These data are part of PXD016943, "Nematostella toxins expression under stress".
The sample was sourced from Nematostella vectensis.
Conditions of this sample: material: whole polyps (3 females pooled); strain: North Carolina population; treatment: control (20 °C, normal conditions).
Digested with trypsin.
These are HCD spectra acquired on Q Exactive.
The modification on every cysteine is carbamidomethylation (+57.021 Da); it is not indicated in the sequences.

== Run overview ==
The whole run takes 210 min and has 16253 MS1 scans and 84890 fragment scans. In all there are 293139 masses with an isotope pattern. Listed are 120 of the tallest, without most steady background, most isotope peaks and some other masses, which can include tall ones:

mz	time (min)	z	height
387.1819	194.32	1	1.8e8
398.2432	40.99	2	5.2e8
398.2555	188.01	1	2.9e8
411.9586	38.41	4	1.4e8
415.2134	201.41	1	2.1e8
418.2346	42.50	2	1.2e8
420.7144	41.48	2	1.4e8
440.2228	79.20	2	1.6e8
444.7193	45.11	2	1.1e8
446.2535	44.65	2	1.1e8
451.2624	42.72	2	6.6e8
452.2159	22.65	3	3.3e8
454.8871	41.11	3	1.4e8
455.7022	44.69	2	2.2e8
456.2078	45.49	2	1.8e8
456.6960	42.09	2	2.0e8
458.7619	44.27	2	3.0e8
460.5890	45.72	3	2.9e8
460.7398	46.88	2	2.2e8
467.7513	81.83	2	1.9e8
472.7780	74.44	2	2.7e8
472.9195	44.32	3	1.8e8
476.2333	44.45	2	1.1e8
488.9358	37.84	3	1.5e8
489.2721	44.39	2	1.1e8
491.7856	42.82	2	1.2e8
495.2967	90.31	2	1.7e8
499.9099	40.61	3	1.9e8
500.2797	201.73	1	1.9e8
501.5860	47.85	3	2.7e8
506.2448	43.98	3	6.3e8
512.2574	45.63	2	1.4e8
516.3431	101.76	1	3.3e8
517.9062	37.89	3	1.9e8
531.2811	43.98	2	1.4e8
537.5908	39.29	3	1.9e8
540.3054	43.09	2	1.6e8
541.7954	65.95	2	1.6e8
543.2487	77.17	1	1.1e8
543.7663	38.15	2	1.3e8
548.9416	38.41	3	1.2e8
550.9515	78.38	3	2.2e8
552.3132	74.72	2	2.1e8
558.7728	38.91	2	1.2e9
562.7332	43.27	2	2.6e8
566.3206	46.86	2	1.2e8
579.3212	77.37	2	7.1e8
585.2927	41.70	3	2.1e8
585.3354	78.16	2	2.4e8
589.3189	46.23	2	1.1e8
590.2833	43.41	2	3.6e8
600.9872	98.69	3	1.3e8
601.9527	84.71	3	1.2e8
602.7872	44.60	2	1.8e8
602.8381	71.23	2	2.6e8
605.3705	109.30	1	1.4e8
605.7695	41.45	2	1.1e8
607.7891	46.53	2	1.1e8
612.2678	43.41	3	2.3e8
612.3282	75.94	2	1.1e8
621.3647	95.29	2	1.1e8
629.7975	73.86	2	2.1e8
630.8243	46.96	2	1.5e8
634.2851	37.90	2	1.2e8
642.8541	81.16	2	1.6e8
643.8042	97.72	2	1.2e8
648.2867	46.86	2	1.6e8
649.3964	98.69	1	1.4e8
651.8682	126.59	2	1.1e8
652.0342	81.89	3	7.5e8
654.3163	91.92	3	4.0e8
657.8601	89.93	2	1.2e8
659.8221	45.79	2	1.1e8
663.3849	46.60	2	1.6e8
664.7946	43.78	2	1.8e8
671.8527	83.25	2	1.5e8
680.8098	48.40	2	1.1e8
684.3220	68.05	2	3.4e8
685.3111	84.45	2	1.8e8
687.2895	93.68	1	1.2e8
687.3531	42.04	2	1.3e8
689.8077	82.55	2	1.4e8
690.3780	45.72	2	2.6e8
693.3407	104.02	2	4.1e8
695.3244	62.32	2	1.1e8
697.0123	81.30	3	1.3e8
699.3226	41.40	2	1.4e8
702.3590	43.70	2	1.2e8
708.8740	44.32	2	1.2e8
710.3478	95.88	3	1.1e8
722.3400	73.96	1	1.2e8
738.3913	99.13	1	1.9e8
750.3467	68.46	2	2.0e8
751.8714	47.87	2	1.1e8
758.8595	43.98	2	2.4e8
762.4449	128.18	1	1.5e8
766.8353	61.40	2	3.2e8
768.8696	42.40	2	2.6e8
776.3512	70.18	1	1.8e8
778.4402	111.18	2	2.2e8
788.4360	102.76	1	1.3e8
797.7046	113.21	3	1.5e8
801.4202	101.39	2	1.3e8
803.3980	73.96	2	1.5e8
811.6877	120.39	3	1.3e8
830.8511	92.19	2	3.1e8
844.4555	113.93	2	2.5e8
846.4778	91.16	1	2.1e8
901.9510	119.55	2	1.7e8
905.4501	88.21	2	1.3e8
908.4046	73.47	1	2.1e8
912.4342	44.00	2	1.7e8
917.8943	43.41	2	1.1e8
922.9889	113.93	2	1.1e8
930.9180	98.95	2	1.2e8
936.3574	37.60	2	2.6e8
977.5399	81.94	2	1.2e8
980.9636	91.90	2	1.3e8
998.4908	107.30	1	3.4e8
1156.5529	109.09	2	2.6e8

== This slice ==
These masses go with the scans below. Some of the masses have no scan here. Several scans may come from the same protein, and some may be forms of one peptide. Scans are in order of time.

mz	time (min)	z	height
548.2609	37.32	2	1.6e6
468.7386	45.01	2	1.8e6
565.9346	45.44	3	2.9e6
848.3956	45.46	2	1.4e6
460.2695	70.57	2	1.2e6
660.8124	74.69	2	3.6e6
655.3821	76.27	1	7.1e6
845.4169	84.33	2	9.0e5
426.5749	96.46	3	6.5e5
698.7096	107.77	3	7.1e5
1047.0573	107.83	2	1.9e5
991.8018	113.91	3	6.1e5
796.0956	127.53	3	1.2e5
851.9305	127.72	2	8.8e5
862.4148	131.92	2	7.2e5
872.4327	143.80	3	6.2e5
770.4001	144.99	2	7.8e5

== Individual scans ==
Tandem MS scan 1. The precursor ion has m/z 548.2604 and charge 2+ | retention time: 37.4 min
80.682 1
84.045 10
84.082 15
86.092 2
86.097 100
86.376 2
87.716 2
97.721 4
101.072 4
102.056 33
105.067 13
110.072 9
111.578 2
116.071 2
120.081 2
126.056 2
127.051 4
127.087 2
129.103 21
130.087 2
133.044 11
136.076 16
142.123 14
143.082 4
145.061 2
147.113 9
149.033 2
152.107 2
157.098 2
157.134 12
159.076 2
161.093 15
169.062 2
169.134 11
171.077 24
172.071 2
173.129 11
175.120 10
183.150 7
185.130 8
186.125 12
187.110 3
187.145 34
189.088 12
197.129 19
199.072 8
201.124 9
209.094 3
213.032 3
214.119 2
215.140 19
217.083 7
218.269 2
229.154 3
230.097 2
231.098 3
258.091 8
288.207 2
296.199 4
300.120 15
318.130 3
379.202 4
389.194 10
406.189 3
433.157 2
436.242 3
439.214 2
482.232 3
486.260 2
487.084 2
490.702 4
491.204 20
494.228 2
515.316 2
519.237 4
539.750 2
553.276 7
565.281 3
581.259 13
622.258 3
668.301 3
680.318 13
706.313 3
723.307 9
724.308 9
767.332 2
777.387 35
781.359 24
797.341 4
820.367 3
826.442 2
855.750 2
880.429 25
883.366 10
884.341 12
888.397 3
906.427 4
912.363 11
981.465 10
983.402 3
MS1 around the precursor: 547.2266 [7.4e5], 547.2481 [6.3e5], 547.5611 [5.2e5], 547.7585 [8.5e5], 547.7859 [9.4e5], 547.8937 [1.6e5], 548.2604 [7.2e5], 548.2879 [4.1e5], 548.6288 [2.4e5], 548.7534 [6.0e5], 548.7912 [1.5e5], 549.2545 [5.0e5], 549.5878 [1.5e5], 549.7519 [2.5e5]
Interpreted peaks:
147.113 → y_1 +K
379.202 → y_3 +TM
494.228 → y_4 +D
581.259 → y_5 +S
777.387 → y_7 +PV
389.194 → y_7++
906.427 → y_8 +E
189.088 → b_2 +TS
318.130 → b_3 +E
129.103 → y_1-H2O
130.087 → y_1-NH3
171.077 → b_2-H2O
300.120 → b_3-H2O
161.093 → a_2
84.045 → immonium E-H2O
84.082 → immonium K-NH3
102.056 → immonium E
Candidates:
1. TSEPVSDTMK via the M+1 peak (0.99)

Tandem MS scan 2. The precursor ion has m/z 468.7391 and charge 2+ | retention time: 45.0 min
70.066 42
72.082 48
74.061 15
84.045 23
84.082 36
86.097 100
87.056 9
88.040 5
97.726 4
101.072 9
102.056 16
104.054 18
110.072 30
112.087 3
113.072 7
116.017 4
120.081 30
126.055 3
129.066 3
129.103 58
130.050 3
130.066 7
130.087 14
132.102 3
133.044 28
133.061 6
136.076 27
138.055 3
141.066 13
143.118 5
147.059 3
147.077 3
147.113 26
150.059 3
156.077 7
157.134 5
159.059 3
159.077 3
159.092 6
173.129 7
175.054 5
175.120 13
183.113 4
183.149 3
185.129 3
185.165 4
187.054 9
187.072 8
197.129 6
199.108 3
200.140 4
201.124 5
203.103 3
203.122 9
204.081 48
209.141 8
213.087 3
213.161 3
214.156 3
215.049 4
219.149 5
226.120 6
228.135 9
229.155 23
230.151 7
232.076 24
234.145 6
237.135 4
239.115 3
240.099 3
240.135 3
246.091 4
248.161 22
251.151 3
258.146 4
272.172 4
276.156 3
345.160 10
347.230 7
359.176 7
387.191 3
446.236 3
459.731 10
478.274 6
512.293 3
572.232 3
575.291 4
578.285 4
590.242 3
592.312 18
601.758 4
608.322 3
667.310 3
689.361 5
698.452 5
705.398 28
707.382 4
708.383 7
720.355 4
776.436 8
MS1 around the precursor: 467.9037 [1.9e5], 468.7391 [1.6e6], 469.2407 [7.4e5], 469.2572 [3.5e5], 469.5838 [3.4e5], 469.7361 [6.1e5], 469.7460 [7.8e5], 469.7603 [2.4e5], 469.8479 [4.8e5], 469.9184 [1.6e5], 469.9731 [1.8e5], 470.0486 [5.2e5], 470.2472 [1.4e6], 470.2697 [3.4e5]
Interpreted peaks:
147.113 → y_1 +K
248.161 → y_2 +T
347.230 → y_3 +V
478.274 → y_4 +M
592.312 → y_5 +N
705.398 → y_6 +L
776.436 → y_7 +A
232.076 → b_2 +CA
345.160 → b_3 +L
590.242 → b_5 +NM
129.103 → y_1-H2O
130.087 → y_1-NH3
230.151 → y_2-H2O
575.291 → y_5-NH3
572.232 → b_5-H2O
133.044 → a_1
204.081 → a_2
459.731 → prec-H2O++
157.134 → internal-AL-CO
173.129 → internal-VT-CO
183.113 → internal-VT-H2O
185.129 → internal-AL
200.140 → internal-LN-CO
201.124 → internal-VT
228.135 → internal-LN
246.091 → internal-NM
359.176 → internal-LNM
72.082 → immonium V
74.061 → immonium T
84.082 → immonium K-NH3
86.097 → immonium L/I
87.056 → immonium N
104.054 → immonium M
Candidates:
1. CALNMVTK (0.99)

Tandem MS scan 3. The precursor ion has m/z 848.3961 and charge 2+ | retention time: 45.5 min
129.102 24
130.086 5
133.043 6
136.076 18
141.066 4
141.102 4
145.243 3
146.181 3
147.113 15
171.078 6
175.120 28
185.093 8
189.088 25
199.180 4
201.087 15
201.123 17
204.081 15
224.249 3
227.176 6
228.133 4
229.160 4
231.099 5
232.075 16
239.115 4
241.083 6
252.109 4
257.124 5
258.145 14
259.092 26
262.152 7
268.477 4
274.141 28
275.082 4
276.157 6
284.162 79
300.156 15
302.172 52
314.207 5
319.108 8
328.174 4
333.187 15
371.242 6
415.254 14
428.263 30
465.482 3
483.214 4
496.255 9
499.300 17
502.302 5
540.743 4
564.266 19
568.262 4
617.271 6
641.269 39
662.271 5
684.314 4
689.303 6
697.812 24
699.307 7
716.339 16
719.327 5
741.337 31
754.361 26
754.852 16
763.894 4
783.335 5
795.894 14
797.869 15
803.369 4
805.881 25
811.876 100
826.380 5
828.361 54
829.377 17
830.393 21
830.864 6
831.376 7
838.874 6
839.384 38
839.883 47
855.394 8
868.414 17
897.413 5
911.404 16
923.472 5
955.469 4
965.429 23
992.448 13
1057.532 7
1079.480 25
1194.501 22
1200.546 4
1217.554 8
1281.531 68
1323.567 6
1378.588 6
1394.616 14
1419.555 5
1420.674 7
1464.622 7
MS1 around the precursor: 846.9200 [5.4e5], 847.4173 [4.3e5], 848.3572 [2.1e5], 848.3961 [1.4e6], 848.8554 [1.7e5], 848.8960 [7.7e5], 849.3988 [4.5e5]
Interpreted peaks:
175.120 → y_1 +R
262.152 → y_2 +S
333.187 → y_3 +A
496.255 → y_4 +Y
684.314 → y_6 +GM
741.337 → y_7 +G
828.361 → y_8 +S
965.429 → y_9 +H
483.214 → y_9++
1079.480 → y_10 +N
1194.501 → y_11 +D
1281.531 → y_12 +S
641.269 → y_12++
1394.616 → y_13 +I
697.812 → y_13++
754.361 → y_14++ +L
797.869 → y_15++ +S
189.088 → b_2 +TS
302.172 → b_3 +L
415.254 → b_4 +I
868.414 → b_8
1200.546 → b_12
689.303 → y_13-NH3++
171.078 → b_2-H2O
284.162 → b_3-H2O
839.384 → prec-H2O++
839.883 → prec-NH3++
199.180 → internal-LI-CO
201.123 → internal-SL
227.176 → internal-LI
252.109 → internal-NH
314.207 → internal-SLI
136.076 → immonium Y
Candidates:
1. TSLISDNHSGGMYASR (0.99)

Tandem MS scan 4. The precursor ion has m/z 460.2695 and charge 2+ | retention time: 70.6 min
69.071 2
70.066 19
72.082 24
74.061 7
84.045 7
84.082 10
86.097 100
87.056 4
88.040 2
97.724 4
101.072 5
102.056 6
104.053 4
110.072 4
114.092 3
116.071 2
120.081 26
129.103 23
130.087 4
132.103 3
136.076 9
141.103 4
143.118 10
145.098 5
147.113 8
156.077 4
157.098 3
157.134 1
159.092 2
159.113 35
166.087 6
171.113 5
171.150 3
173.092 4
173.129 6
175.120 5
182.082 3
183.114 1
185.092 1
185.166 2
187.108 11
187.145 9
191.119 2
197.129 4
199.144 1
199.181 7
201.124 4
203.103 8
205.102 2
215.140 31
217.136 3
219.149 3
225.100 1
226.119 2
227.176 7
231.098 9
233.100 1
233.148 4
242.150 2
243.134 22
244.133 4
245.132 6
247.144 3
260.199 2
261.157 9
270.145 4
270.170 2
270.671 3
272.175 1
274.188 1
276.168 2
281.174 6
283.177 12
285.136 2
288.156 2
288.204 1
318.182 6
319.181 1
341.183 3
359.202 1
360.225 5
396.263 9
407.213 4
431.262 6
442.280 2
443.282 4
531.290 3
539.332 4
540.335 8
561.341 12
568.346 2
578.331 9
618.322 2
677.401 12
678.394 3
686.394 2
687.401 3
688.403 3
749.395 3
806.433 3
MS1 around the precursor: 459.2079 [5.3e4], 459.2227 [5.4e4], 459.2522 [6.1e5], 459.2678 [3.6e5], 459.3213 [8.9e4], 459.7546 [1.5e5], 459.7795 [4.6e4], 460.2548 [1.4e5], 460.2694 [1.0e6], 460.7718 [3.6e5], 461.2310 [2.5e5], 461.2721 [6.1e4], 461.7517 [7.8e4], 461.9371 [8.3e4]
Interpreted peaks:
147.113 → y_1 +K
261.157 → y_2 +N
360.225 → y_3 +V
431.262 → y_4 +A
578.331 → y_5 +F
677.401 → y_6 +V
243.134 → b_2 +LE
129.103 → y_1-H2O
130.087 → y_1-NH3
244.133 → y_2-NH3
215.140 → a_2
318.182 → internal-VFA
72.082 → immonium V
84.045 → immonium E-H2O
84.082 → immonium K-NH3
86.097 → immonium L/I
87.056 → immonium N
102.056 → immonium E
120.081 → immonium F
Candidates:
1. LEVFAVNK (0.99)

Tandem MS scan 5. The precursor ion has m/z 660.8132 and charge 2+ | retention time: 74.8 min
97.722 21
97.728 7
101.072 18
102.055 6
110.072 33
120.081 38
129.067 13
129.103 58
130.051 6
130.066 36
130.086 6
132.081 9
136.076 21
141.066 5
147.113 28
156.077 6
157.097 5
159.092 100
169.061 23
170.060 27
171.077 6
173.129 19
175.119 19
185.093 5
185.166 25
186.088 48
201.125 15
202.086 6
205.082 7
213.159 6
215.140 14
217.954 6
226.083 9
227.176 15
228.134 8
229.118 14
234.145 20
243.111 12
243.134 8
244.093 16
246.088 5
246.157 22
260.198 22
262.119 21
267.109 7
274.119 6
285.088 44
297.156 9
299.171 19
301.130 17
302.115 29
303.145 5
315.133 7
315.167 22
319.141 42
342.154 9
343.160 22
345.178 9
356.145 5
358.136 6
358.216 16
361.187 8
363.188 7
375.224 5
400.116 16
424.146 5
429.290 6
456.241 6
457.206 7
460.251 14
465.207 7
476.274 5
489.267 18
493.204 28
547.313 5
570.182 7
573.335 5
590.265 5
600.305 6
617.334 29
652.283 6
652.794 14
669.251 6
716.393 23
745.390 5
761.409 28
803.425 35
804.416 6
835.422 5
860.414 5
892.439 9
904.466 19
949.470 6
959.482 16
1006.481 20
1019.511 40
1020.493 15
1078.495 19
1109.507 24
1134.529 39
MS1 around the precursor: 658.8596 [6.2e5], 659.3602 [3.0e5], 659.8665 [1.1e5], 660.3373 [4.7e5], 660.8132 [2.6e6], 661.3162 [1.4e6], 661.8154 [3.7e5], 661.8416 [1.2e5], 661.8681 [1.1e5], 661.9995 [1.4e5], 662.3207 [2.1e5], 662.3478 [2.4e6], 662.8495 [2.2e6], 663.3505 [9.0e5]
Interpreted peaks:
147.113 → y_1 +K
234.145 → y_2 +S
363.188 → y_3 +E
476.274 → y_4 +L
547.313 → y_5 +A
761.409 → y_7 +VD
892.439 → y_8 +M
1006.481 → y_9 +N
186.088 → b_2 +GQ
315.133 → b_3 +E
129.103 → y_1-H2O
130.086 → y_1-NH3
345.178 → y_3-H2O
169.061 → b_2-NH3
101.072 → immonium Q
102.055 → immonium E
Candidates:
1. GQENMVDALESK (0.90)

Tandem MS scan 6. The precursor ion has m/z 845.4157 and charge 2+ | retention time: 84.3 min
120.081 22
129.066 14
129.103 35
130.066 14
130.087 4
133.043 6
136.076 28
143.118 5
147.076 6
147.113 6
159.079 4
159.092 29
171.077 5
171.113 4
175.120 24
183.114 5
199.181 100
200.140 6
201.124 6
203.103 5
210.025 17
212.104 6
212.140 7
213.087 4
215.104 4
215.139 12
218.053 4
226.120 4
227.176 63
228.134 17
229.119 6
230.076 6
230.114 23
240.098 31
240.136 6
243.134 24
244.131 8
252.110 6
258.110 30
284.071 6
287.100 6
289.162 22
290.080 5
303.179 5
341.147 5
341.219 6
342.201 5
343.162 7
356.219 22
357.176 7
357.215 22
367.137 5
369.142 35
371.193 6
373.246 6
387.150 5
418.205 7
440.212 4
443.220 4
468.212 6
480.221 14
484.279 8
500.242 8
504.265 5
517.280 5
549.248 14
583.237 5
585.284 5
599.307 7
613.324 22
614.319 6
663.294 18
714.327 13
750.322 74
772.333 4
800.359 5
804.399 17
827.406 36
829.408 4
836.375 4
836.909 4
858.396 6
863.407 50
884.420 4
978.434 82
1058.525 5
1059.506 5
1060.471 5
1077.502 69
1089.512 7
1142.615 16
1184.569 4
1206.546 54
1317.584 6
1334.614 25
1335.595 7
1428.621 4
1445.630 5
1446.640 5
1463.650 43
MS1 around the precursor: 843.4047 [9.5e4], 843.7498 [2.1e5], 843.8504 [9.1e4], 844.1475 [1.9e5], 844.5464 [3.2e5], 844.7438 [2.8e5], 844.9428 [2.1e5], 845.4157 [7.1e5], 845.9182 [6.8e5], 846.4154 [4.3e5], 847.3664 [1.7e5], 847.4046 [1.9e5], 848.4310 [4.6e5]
Interpreted peaks:
175.120 → y_1 +R
289.162 → y_2 +N
418.205 → y_3 +E
549.248 → y_4 +M
663.294 → y_5 +N
750.322 → y_6 +S
863.407 → y_7 +I
978.434 → y_8 +D
1077.502 → y_9 +V
1206.546 → y_10 +E
1334.614 → y_11 +Q
1463.650 → y_12 +E
227.176 → b_2 +II
356.219 → b_3 +E
484.279 → b_4 +Q
613.324 → b_5 +E
1060.471 → y_9-NH3
1317.584 → y_11-NH3
1445.630 → y_12-H2O
199.181 → a_2
183.114 → internal-IS-H2O
201.124 → internal-IS
215.104 → internal-VD
215.139 → internal-IE-CO
229.119 → internal-EV
230.114 → internal-EQ-CO
240.098 → internal-EQ-H2O
243.134 → internal-IE
258.110 → internal-EQ
357.176 → internal-QEV
369.142 → internal-EQE-H2O
371.193 → internal-IEQ
387.150 → internal-EQE
1446.640 → y_12-H2O 13C
Candidates:
1. IIEQEVDISNMENR (0.99)

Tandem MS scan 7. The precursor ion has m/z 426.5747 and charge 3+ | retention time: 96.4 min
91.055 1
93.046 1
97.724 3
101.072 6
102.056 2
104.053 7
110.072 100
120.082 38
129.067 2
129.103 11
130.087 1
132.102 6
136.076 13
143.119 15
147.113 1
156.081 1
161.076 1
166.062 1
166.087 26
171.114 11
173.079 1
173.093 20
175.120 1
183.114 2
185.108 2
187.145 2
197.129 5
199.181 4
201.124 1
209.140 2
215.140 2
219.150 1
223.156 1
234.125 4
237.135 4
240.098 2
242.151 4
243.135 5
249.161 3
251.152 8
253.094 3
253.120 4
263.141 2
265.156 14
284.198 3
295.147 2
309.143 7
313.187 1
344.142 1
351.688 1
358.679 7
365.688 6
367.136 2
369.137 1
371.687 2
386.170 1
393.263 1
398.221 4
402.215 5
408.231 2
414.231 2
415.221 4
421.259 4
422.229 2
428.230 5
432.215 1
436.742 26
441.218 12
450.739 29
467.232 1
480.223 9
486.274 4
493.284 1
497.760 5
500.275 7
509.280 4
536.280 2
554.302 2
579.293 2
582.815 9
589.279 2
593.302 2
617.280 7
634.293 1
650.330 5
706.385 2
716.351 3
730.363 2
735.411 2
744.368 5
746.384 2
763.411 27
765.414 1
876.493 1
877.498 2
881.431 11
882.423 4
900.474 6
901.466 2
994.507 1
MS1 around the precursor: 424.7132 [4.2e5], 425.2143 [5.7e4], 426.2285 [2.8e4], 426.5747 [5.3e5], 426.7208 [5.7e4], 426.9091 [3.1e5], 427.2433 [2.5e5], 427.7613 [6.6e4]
Interpreted peaks:
166.087 → y_1 +F
265.156 → y_2 +V
402.215 → y_3 +H
744.368 → y_6 +DNL
881.431 → y_7 +H
441.218 → y_7++
994.507 → y_8 +I
497.760 → y_8++
554.302 → y_9++ +L
582.815 → y_10++ +G
171.114 → b_2 +LG
284.198 → b_3 +L
763.411 → b_7
876.493 → b_8 +L
432.215 → y_7-H2O++
746.384 → b_7-NH3
143.119 → a_2
735.411 → a_7
209.140 → internal-HV-CO
223.156 → internal-IH-CO
237.135 → internal-HV
251.152 → internal-IH
253.094 → internal-HD
367.136 → internal-HDN
421.259 → internal-GLIH
480.223 → internal-IHDN
110.072 → immonium H
120.082 → immonium F
Candidates:
1. LGLIHDNLHVF (0.99)

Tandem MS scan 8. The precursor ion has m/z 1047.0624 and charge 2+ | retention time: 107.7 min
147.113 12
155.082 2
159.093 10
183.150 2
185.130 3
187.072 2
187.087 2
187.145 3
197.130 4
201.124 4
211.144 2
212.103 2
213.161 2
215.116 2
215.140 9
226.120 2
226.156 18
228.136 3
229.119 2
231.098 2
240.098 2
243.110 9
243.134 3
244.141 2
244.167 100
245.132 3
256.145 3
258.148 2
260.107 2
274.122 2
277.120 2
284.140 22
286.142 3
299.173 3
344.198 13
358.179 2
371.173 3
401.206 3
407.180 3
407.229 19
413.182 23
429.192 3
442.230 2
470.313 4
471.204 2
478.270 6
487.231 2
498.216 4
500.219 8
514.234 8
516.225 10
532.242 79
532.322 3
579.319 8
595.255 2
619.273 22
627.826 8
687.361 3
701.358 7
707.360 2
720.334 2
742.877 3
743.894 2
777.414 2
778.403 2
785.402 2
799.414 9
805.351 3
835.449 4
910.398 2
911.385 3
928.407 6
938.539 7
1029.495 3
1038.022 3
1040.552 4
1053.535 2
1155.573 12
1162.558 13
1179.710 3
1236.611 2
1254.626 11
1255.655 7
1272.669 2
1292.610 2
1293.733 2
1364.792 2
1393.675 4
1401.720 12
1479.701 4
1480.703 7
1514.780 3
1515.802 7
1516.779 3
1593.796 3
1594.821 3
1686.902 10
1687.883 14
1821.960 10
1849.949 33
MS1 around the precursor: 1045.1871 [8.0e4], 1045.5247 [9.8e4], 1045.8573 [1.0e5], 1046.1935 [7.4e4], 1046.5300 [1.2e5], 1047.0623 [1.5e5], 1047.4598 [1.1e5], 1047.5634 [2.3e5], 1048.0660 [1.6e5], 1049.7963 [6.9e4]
Interpreted peaks:
147.113 → y_1 +K
244.167 → y_2 +P
407.229 → y_3 +Y
478.270 → y_4 +A
579.319 → y_5 +T
938.539 → y_8 +VFL
185.130 → b_2 +IA
299.173 → b_3 +N
1040.552 → b_9
1155.573 → b_10 +D
1254.626 → b_11 +V
627.826 → b_11++
1401.720 → b_12 +F
701.358 → b_12++
1514.780 → b_13 +L
1686.902 → b_15 +TA
1849.949 → b_16 +Y
226.156 → y_2-H2O
1236.611 → b_11-H2O
799.414 → b_14-H2O++
1821.960 → a_16
Candidates:
1. IANLELRDDDVFLTAYPK (0.99)

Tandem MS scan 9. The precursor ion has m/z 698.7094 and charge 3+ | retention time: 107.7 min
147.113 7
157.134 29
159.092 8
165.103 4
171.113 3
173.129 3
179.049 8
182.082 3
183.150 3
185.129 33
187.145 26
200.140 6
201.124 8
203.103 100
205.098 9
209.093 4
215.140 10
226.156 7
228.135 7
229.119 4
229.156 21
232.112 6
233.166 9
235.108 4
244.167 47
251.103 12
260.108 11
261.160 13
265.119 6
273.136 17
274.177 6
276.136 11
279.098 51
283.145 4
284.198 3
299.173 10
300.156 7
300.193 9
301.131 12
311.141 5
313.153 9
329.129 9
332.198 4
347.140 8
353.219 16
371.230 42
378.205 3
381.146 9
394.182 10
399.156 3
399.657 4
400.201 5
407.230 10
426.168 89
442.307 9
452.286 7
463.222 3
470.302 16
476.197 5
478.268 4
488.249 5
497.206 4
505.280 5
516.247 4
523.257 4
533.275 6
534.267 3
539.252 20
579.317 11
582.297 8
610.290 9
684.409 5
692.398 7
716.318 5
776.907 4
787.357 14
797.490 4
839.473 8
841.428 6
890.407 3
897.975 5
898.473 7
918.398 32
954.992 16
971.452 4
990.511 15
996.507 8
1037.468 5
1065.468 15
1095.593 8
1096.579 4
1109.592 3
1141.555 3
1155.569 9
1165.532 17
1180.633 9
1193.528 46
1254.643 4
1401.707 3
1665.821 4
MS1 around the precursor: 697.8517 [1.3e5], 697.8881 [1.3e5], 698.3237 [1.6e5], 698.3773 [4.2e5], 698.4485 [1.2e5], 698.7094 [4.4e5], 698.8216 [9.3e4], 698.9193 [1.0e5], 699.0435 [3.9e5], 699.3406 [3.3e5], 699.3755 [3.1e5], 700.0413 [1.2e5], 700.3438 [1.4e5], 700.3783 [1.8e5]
Interpreted peaks:
147.113 → y_1 +K
244.167 → y_2 +P
407.230 → y_3 +Y
478.268 → y_4 +A
579.317 → y_5 +T
692.398 → y_6 +L
839.473 → y_7 +F
776.907 → y_13++
841.428 → y_14++ +E
897.975 → y_15++ +L
954.992 → y_16++ +N
990.511 → y_17++ +A
185.129 → b_2 +IA
299.173 → b_3 +N
1155.569 → b_10
1254.643 → b_11 +V
1401.707 → b_12 +F
226.156 → y_2-H2O
157.134 → a_2
898.473 → y_15++ 13C
Candidates:
1. IANLELRDDDVFLTAYPK via the M+1 peak (0.99)

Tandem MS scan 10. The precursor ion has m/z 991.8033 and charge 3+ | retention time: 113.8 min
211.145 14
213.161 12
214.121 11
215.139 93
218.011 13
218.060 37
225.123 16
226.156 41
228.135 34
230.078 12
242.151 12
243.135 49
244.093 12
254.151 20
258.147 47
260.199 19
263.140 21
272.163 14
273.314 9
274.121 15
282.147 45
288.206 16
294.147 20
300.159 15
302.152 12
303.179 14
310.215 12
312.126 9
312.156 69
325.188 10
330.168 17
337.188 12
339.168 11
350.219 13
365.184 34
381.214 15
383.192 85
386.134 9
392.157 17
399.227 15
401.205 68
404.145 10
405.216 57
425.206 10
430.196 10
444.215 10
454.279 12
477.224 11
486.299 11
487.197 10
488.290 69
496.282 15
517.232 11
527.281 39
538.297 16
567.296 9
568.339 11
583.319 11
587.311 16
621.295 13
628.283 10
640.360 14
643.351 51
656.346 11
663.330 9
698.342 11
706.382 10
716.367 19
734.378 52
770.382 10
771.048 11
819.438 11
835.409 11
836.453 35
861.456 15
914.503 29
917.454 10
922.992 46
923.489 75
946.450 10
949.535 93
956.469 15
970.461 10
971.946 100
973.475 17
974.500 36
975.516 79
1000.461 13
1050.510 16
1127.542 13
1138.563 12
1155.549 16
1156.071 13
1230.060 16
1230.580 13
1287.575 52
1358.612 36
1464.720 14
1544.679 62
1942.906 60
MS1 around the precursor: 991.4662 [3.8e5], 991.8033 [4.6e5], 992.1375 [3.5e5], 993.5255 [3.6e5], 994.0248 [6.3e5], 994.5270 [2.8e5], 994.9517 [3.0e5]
Interpreted peaks:
260.199 → y_2 +LK
454.279 → y_4 +GH
640.360 → y_5 +W
956.469 → y_8 +NDS
1287.575 → y_11 +CGN
1358.612 → y_12 +A
1544.679 → y_13 +W
1942.906 → y_17
971.946 → y_17++
1230.060 → y_22++
243.135 → b_2 +EL
330.168 → b_3 +S
401.205 → b_4 +A
225.123 → b_2-H2O
312.156 → b_3-H2O
383.192 → b_4-H2O
496.282 → b_5-H2O
583.319 → b_6-H2O
698.342 → b_7-NH3
215.139 → a_2
254.151 → internal-LSA-H2O
272.163 → internal-LSA
282.147 → internal-PTT-H2O
300.159 → internal-PTT
399.227 → internal-SIPT
404.145 → internal-SNDS
430.196 → internal-LSND
656.346 → internal-PTTVWA
Candidates:
1. ELSALSNDSIPTTVWACGNNDSWGHLK via the M+1 peak (0.80)
2. ELSALSN(+0.98)DSIPTTVWACGNNDSWGHLK (0.15)

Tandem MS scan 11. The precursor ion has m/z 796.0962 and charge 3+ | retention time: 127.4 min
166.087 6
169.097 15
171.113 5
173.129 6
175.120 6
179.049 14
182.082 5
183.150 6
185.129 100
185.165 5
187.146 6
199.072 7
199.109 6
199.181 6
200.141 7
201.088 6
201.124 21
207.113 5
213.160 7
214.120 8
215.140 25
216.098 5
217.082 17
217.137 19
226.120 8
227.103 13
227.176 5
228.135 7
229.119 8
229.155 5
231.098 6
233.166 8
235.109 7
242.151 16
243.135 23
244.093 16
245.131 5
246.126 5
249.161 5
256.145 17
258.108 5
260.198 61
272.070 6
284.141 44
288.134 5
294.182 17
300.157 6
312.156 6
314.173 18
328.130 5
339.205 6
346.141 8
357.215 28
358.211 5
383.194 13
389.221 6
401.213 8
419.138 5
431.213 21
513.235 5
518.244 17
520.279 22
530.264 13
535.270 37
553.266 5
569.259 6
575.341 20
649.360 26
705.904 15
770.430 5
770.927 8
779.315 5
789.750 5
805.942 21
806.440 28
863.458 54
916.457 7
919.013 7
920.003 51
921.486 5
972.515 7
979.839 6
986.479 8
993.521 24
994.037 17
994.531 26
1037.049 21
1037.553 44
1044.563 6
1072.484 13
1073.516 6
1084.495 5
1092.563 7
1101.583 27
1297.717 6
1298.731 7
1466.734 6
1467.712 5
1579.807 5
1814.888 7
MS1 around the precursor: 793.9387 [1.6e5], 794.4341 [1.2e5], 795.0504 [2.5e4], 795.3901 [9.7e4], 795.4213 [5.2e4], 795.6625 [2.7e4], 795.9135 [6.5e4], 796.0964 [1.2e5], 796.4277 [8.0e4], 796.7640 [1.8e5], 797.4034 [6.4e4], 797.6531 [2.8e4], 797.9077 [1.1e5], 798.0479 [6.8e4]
Interpreted peaks:
260.198 → y_2 +LK
575.341 → y_5 +LSD
1044.563 → y_10
1297.717 → y_12 +PR
649.360 → y_12++
705.904 → y_13++ +L
770.430 → y_14++ +E
805.942 → y_15++ +A
863.458 → y_16++ +D
920.003 → y_17++ +I
1037.049 → y_19++ +SF
1101.583 → y_20++ +E
185.129 → b_2 +AL
314.173 → b_3 +E
357.215 → y_3-H2O
1092.563 → y_20-H2O++
383.194 → b_4-H2O
530.264 → b_5-H2O
300.157 → internal-IDA
770.927 → y_14++ 13C
806.440 → y_15++ 13C
1037.553 → y_19++ 13C
1298.731 → y_12 13C
Candidates:
1. ALESFIDAELPRPSLGDLSDLK (0.99)

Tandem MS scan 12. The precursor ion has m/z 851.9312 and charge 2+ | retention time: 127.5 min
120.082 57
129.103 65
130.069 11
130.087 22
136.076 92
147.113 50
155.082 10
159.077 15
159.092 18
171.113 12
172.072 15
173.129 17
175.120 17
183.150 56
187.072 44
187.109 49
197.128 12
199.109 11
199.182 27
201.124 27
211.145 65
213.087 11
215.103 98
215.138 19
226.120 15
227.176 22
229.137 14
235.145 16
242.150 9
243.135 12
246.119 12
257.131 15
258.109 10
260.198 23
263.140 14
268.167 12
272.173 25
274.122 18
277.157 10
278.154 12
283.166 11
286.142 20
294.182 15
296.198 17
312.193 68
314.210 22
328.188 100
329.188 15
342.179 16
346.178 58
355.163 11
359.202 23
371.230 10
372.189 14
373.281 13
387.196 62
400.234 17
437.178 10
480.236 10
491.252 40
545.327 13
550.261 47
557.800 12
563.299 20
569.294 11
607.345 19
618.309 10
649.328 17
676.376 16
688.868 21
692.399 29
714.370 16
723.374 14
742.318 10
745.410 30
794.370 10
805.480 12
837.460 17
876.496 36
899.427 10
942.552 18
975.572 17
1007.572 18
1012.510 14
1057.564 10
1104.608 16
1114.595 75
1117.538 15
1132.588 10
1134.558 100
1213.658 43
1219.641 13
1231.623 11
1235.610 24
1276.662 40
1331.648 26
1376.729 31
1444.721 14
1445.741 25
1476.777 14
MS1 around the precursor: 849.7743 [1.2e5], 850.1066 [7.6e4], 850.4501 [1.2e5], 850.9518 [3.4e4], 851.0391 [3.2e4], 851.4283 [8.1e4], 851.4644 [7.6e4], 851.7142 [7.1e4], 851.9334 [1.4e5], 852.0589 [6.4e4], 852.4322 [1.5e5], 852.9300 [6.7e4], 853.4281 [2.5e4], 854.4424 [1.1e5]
Interpreted peaks:
147.113 → y_1 +K
278.154 → y_2 +M
480.236 → y_4 +AM
1134.558 → y_10
1235.610 → y_11 +T
618.309 → y_11++
1445.741 → y_13 +PL
723.374 → y_13++
187.072 → b_2 +DA
258.109 → b_3 +A
355.163 → b_4 +P
569.294 → b_6 +LT
129.103 → y_1-H2O
130.087 → y_1-NH3
1117.538 → y_10-NH3
1331.648 → y_12-NH3
714.370 → y_13-H2O++
1276.662 → b_13-H2O
159.077 → a_2
Candidates:
1. DAAPLTPEESVLAMMK (0.99)

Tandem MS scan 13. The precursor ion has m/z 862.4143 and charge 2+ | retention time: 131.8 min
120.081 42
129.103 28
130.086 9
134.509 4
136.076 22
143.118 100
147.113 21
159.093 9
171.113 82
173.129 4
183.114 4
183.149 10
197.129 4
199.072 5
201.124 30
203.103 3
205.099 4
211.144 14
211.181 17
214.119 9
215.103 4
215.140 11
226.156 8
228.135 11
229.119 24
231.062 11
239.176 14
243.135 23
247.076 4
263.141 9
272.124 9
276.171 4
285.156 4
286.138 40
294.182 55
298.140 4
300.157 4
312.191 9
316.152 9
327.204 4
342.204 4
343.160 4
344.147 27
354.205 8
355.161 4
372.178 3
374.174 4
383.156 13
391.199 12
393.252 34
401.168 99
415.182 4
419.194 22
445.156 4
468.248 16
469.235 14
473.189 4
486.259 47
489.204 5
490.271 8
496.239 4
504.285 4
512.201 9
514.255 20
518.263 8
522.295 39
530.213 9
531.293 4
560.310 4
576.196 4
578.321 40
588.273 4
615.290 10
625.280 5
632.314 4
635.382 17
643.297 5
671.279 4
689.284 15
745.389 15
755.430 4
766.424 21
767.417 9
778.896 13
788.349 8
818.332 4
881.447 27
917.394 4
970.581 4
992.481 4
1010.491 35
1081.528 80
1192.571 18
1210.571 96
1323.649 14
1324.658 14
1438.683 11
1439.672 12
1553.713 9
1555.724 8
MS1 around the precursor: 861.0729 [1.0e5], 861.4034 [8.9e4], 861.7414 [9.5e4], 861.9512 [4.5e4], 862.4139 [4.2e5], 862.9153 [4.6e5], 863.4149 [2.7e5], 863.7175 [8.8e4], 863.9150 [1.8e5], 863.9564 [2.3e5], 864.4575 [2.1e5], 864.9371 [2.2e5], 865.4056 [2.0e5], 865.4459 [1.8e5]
Interpreted peaks:
147.113 → y_1 +K
294.182 → y_2 +F
393.252 → y_3 +V
522.295 → y_4 +E
635.382 → y_5 +I
766.424 → y_6 +M
881.447 → y_7 +D
1010.491 → y_8 +E
1081.528 → y_9 +A
1210.571 → y_10 +E
1323.649 → y_11 +I
1438.683 → y_12 +D
1553.713 → y_13 +D
171.113 → b_2 +GL
286.138 → b_3 +D
401.168 → b_4 +D
514.255 → b_5 +I
643.297 → b_6 +E
129.103 → y_1-H2O
130.086 → y_1-NH3
276.171 → y_2-H2O
504.285 → y_4-H2O
992.481 → y_8-H2O
1192.571 → y_10-H2O
383.156 → b_4-H2O
496.239 → b_5-H2O
625.280 → b_6-H2O
143.118 → a_2
486.259 → a_5
201.124 → internal-LD-CO
215.140 → internal-IE-CO
229.119 → internal-LD
231.062 → internal-DD
243.135 → internal-IE
247.076 → internal-DM
342.204 → internal-IEV
344.147 → internal-LDD
374.174 → internal-MIE
445.156 → internal-EAED
473.189 → internal-DDIE
489.204 → internal-EDMI
120.081 → immonium F
1324.658 → y_11 13C
Candidates:
1. GLDDIEAEDMIEVFK (0.99)

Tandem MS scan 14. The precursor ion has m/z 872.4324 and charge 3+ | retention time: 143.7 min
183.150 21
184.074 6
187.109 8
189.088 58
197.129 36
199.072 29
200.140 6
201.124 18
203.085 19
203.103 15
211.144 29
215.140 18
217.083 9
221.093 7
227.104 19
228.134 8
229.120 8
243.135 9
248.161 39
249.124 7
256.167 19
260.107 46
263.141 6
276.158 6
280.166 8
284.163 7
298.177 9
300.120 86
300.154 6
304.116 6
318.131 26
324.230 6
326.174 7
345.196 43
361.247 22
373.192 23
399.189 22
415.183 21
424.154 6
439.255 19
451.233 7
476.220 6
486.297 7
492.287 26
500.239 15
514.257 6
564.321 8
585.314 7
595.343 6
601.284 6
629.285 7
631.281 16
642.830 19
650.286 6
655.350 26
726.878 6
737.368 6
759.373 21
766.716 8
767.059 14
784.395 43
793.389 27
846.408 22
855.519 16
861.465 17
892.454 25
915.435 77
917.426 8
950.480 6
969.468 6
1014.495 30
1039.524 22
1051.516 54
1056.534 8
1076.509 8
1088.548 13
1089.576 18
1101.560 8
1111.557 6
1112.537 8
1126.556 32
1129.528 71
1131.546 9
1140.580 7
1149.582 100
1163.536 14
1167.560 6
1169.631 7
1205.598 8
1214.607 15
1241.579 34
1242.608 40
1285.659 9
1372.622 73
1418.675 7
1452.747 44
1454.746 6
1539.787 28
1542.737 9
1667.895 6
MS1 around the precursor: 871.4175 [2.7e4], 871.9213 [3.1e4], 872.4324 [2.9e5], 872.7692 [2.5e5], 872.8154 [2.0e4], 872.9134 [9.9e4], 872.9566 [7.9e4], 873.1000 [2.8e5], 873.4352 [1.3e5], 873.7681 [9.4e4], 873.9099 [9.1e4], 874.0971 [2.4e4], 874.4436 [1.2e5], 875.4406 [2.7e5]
Interpreted peaks:
248.161 → y_2 +TK
361.247 → y_3 +I
492.287 → y_4 +M
655.350 → y_5 +Y
784.395 → y_6 +E
915.435 → y_7 +M
1014.495 → y_8 +V
1129.528 → y_9 +D
1242.608 → y_10 +L
1452.747 → y_12 +PL
726.878 → y_12++
1539.787 → y_13 +S
1667.895 → y_14 +K
950.480 → y_16++ +TM
1051.516 → y_18++ +SD
1149.582 → y_20++ +PV
766.716 → y_20+++
189.088 → b_2 +TS
318.131 → b_3 +E
415.183 → b_4 +P
514.257 → b_5 +V
601.284 → b_6 +S
1076.509 → b_10
1163.536 → b_11 +S
1140.580 → y_20-H2O++
1205.598 → y_21-NH3++
300.120 → b_3-H2O
183.150 → internal-PL-CO
187.109 → internal-VS
197.129 → internal-PV
199.072 → internal-SE-H2O
201.124 → internal-LD-CO
211.144 → internal-PL
215.140 → internal-IT
217.083 → internal-SE
227.104 → internal-EP
229.120 → internal-LD
280.166 → internal-SPL-H2O
284.163 → internal-PVS
298.177 → internal-SPL
304.116 → internal-SDT
324.230 → internal-PLL
326.174 → internal-EPV
399.189 → internal-PVSD
424.154 → internal-MEY
439.255 → internal-PLLD
476.220 → internal-DTMK
500.239 → internal-PVSDT
631.281 → internal-PVSDTM
Candidates:
1. TSEPVSDTMKSPLLDVMEYMITK (0.99)

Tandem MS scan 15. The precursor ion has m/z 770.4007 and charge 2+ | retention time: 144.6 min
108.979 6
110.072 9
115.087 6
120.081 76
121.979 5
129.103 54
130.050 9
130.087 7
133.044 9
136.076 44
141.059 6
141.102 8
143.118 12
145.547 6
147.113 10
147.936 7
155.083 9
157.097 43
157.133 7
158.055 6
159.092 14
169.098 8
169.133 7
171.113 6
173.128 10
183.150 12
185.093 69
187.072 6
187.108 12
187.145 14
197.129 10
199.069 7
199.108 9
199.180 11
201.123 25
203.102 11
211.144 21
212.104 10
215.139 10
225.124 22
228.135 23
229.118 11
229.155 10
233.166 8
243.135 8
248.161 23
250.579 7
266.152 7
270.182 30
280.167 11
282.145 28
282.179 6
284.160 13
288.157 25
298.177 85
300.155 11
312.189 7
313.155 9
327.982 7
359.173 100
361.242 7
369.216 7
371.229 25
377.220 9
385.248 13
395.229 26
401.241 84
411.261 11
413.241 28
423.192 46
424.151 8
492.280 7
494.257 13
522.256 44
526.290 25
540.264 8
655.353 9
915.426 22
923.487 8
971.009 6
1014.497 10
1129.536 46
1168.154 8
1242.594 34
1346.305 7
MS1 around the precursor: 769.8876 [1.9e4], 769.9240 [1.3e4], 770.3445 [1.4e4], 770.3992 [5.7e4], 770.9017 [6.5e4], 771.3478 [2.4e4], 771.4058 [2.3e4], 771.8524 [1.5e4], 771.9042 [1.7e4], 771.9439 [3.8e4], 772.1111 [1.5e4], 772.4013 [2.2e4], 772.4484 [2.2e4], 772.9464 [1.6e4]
Against scan 14, the neutral mass is about 1075.49 Da lighter. Recurring here: that scan's y_2, y_3, y_4, y_5, y_7, y_8, y_9 and y_10.
Interpreted peaks:
147.113 → y_1 +K
248.161 → y_2 +T
361.242 → y_3 +I
492.280 → y_4 +M
655.353 → y_5 +Y
915.426 → y_7 +ME
1014.497 → y_8 +V
1129.536 → y_9 +D
1242.594 → y_10 +L
185.093 → b_2 +SP
298.177 → b_3 +L
411.261 → b_4 +L
526.290 → b_5 +D
129.103 → y_1-H2O
130.087 → y_1-NH3
280.167 → b_3-H2O
157.097 → a_2
270.182 → a_3
136.076 → immonium Y
Candidates:
1. SPLLDVMEYMITK (0.99)

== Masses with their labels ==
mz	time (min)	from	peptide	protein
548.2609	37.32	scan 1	TSEPVSDTMK via the M+1 peak	Uncharacterized protein (A7RYG0)
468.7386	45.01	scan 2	CALNMVTK	C-factor (A7RI22)
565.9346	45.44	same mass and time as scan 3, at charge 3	TSLISDNHSGGMYASR	C-factor (A7RI22)
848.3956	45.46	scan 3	TSLISDNHSGGMYASR	C-factor (A7RI22)
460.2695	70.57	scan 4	LEVFAVNK	Uncharacterized protein (A7RYG0)
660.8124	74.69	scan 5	GQENMVDALESK	Sorting nexin-8 (A7SXR2)
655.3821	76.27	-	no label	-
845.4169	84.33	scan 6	IIEQEVDISNMENR	Sorting nexin-8 (A7SXR2)
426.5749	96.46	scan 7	LGLIHDNLHVF	C-factor (A7RI22)
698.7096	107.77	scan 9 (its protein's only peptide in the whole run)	IANLELRDDDVFLTAYPK via the M+1 peak	Sulfotransferase domain-containing protein (A7REY6) (rests on one peptide)
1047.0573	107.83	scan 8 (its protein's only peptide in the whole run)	IANLELRDDDVFLTAYPK	Sulfotransferase domain-containing protein (A7REY6) (rests on one peptide)
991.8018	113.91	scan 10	ELSALSNDSIPTTVWACGNNDSWGHLK via the M+1 peak (uncertain)	Sorting nexin-8 (A7SXR2)
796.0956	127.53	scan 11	ALESFIDAELPRPSLGDLSDLK	Sorting nexin-8 (A7SXR2)
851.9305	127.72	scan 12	DAAPLTPEESVLAMMK	C-factor (A7RI22)
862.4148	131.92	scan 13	GLDDIEAEDMIEVFK	C-factor (A7RI22)
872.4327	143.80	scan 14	TSEPVSDTMKSPLLDVMEYMITK	Uncharacterized protein (A7RYG0)
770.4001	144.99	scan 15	SPLLDVMEYMITK	Uncharacterized protein (A7RYG0)

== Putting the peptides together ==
- Scans 1, 4, 14 and 15: 4 peptides of Uncharacterized protein (NEMVEDRAFT_v1g236748, A7RYG0). These scans cover residues 616-638 and 646-653 of its 753 residues.
- Scans 2, 3, 7, 12 and 13: 5 peptides of C-factor (NEMVEDRAFT_v1g158927, A7RI22). These scans cover residues 52-62, 102-116, 158-173, 177-184 and 213-228 of its 251 residues.
- Scans 5, 6, 10 and 11: 4 peptides of Sorting nexin-8 (NEMVEDRAFT_v1g248001, A7SXR2). These scans cover residues 88-109, 373-399 and 477-502 of its 575 residues.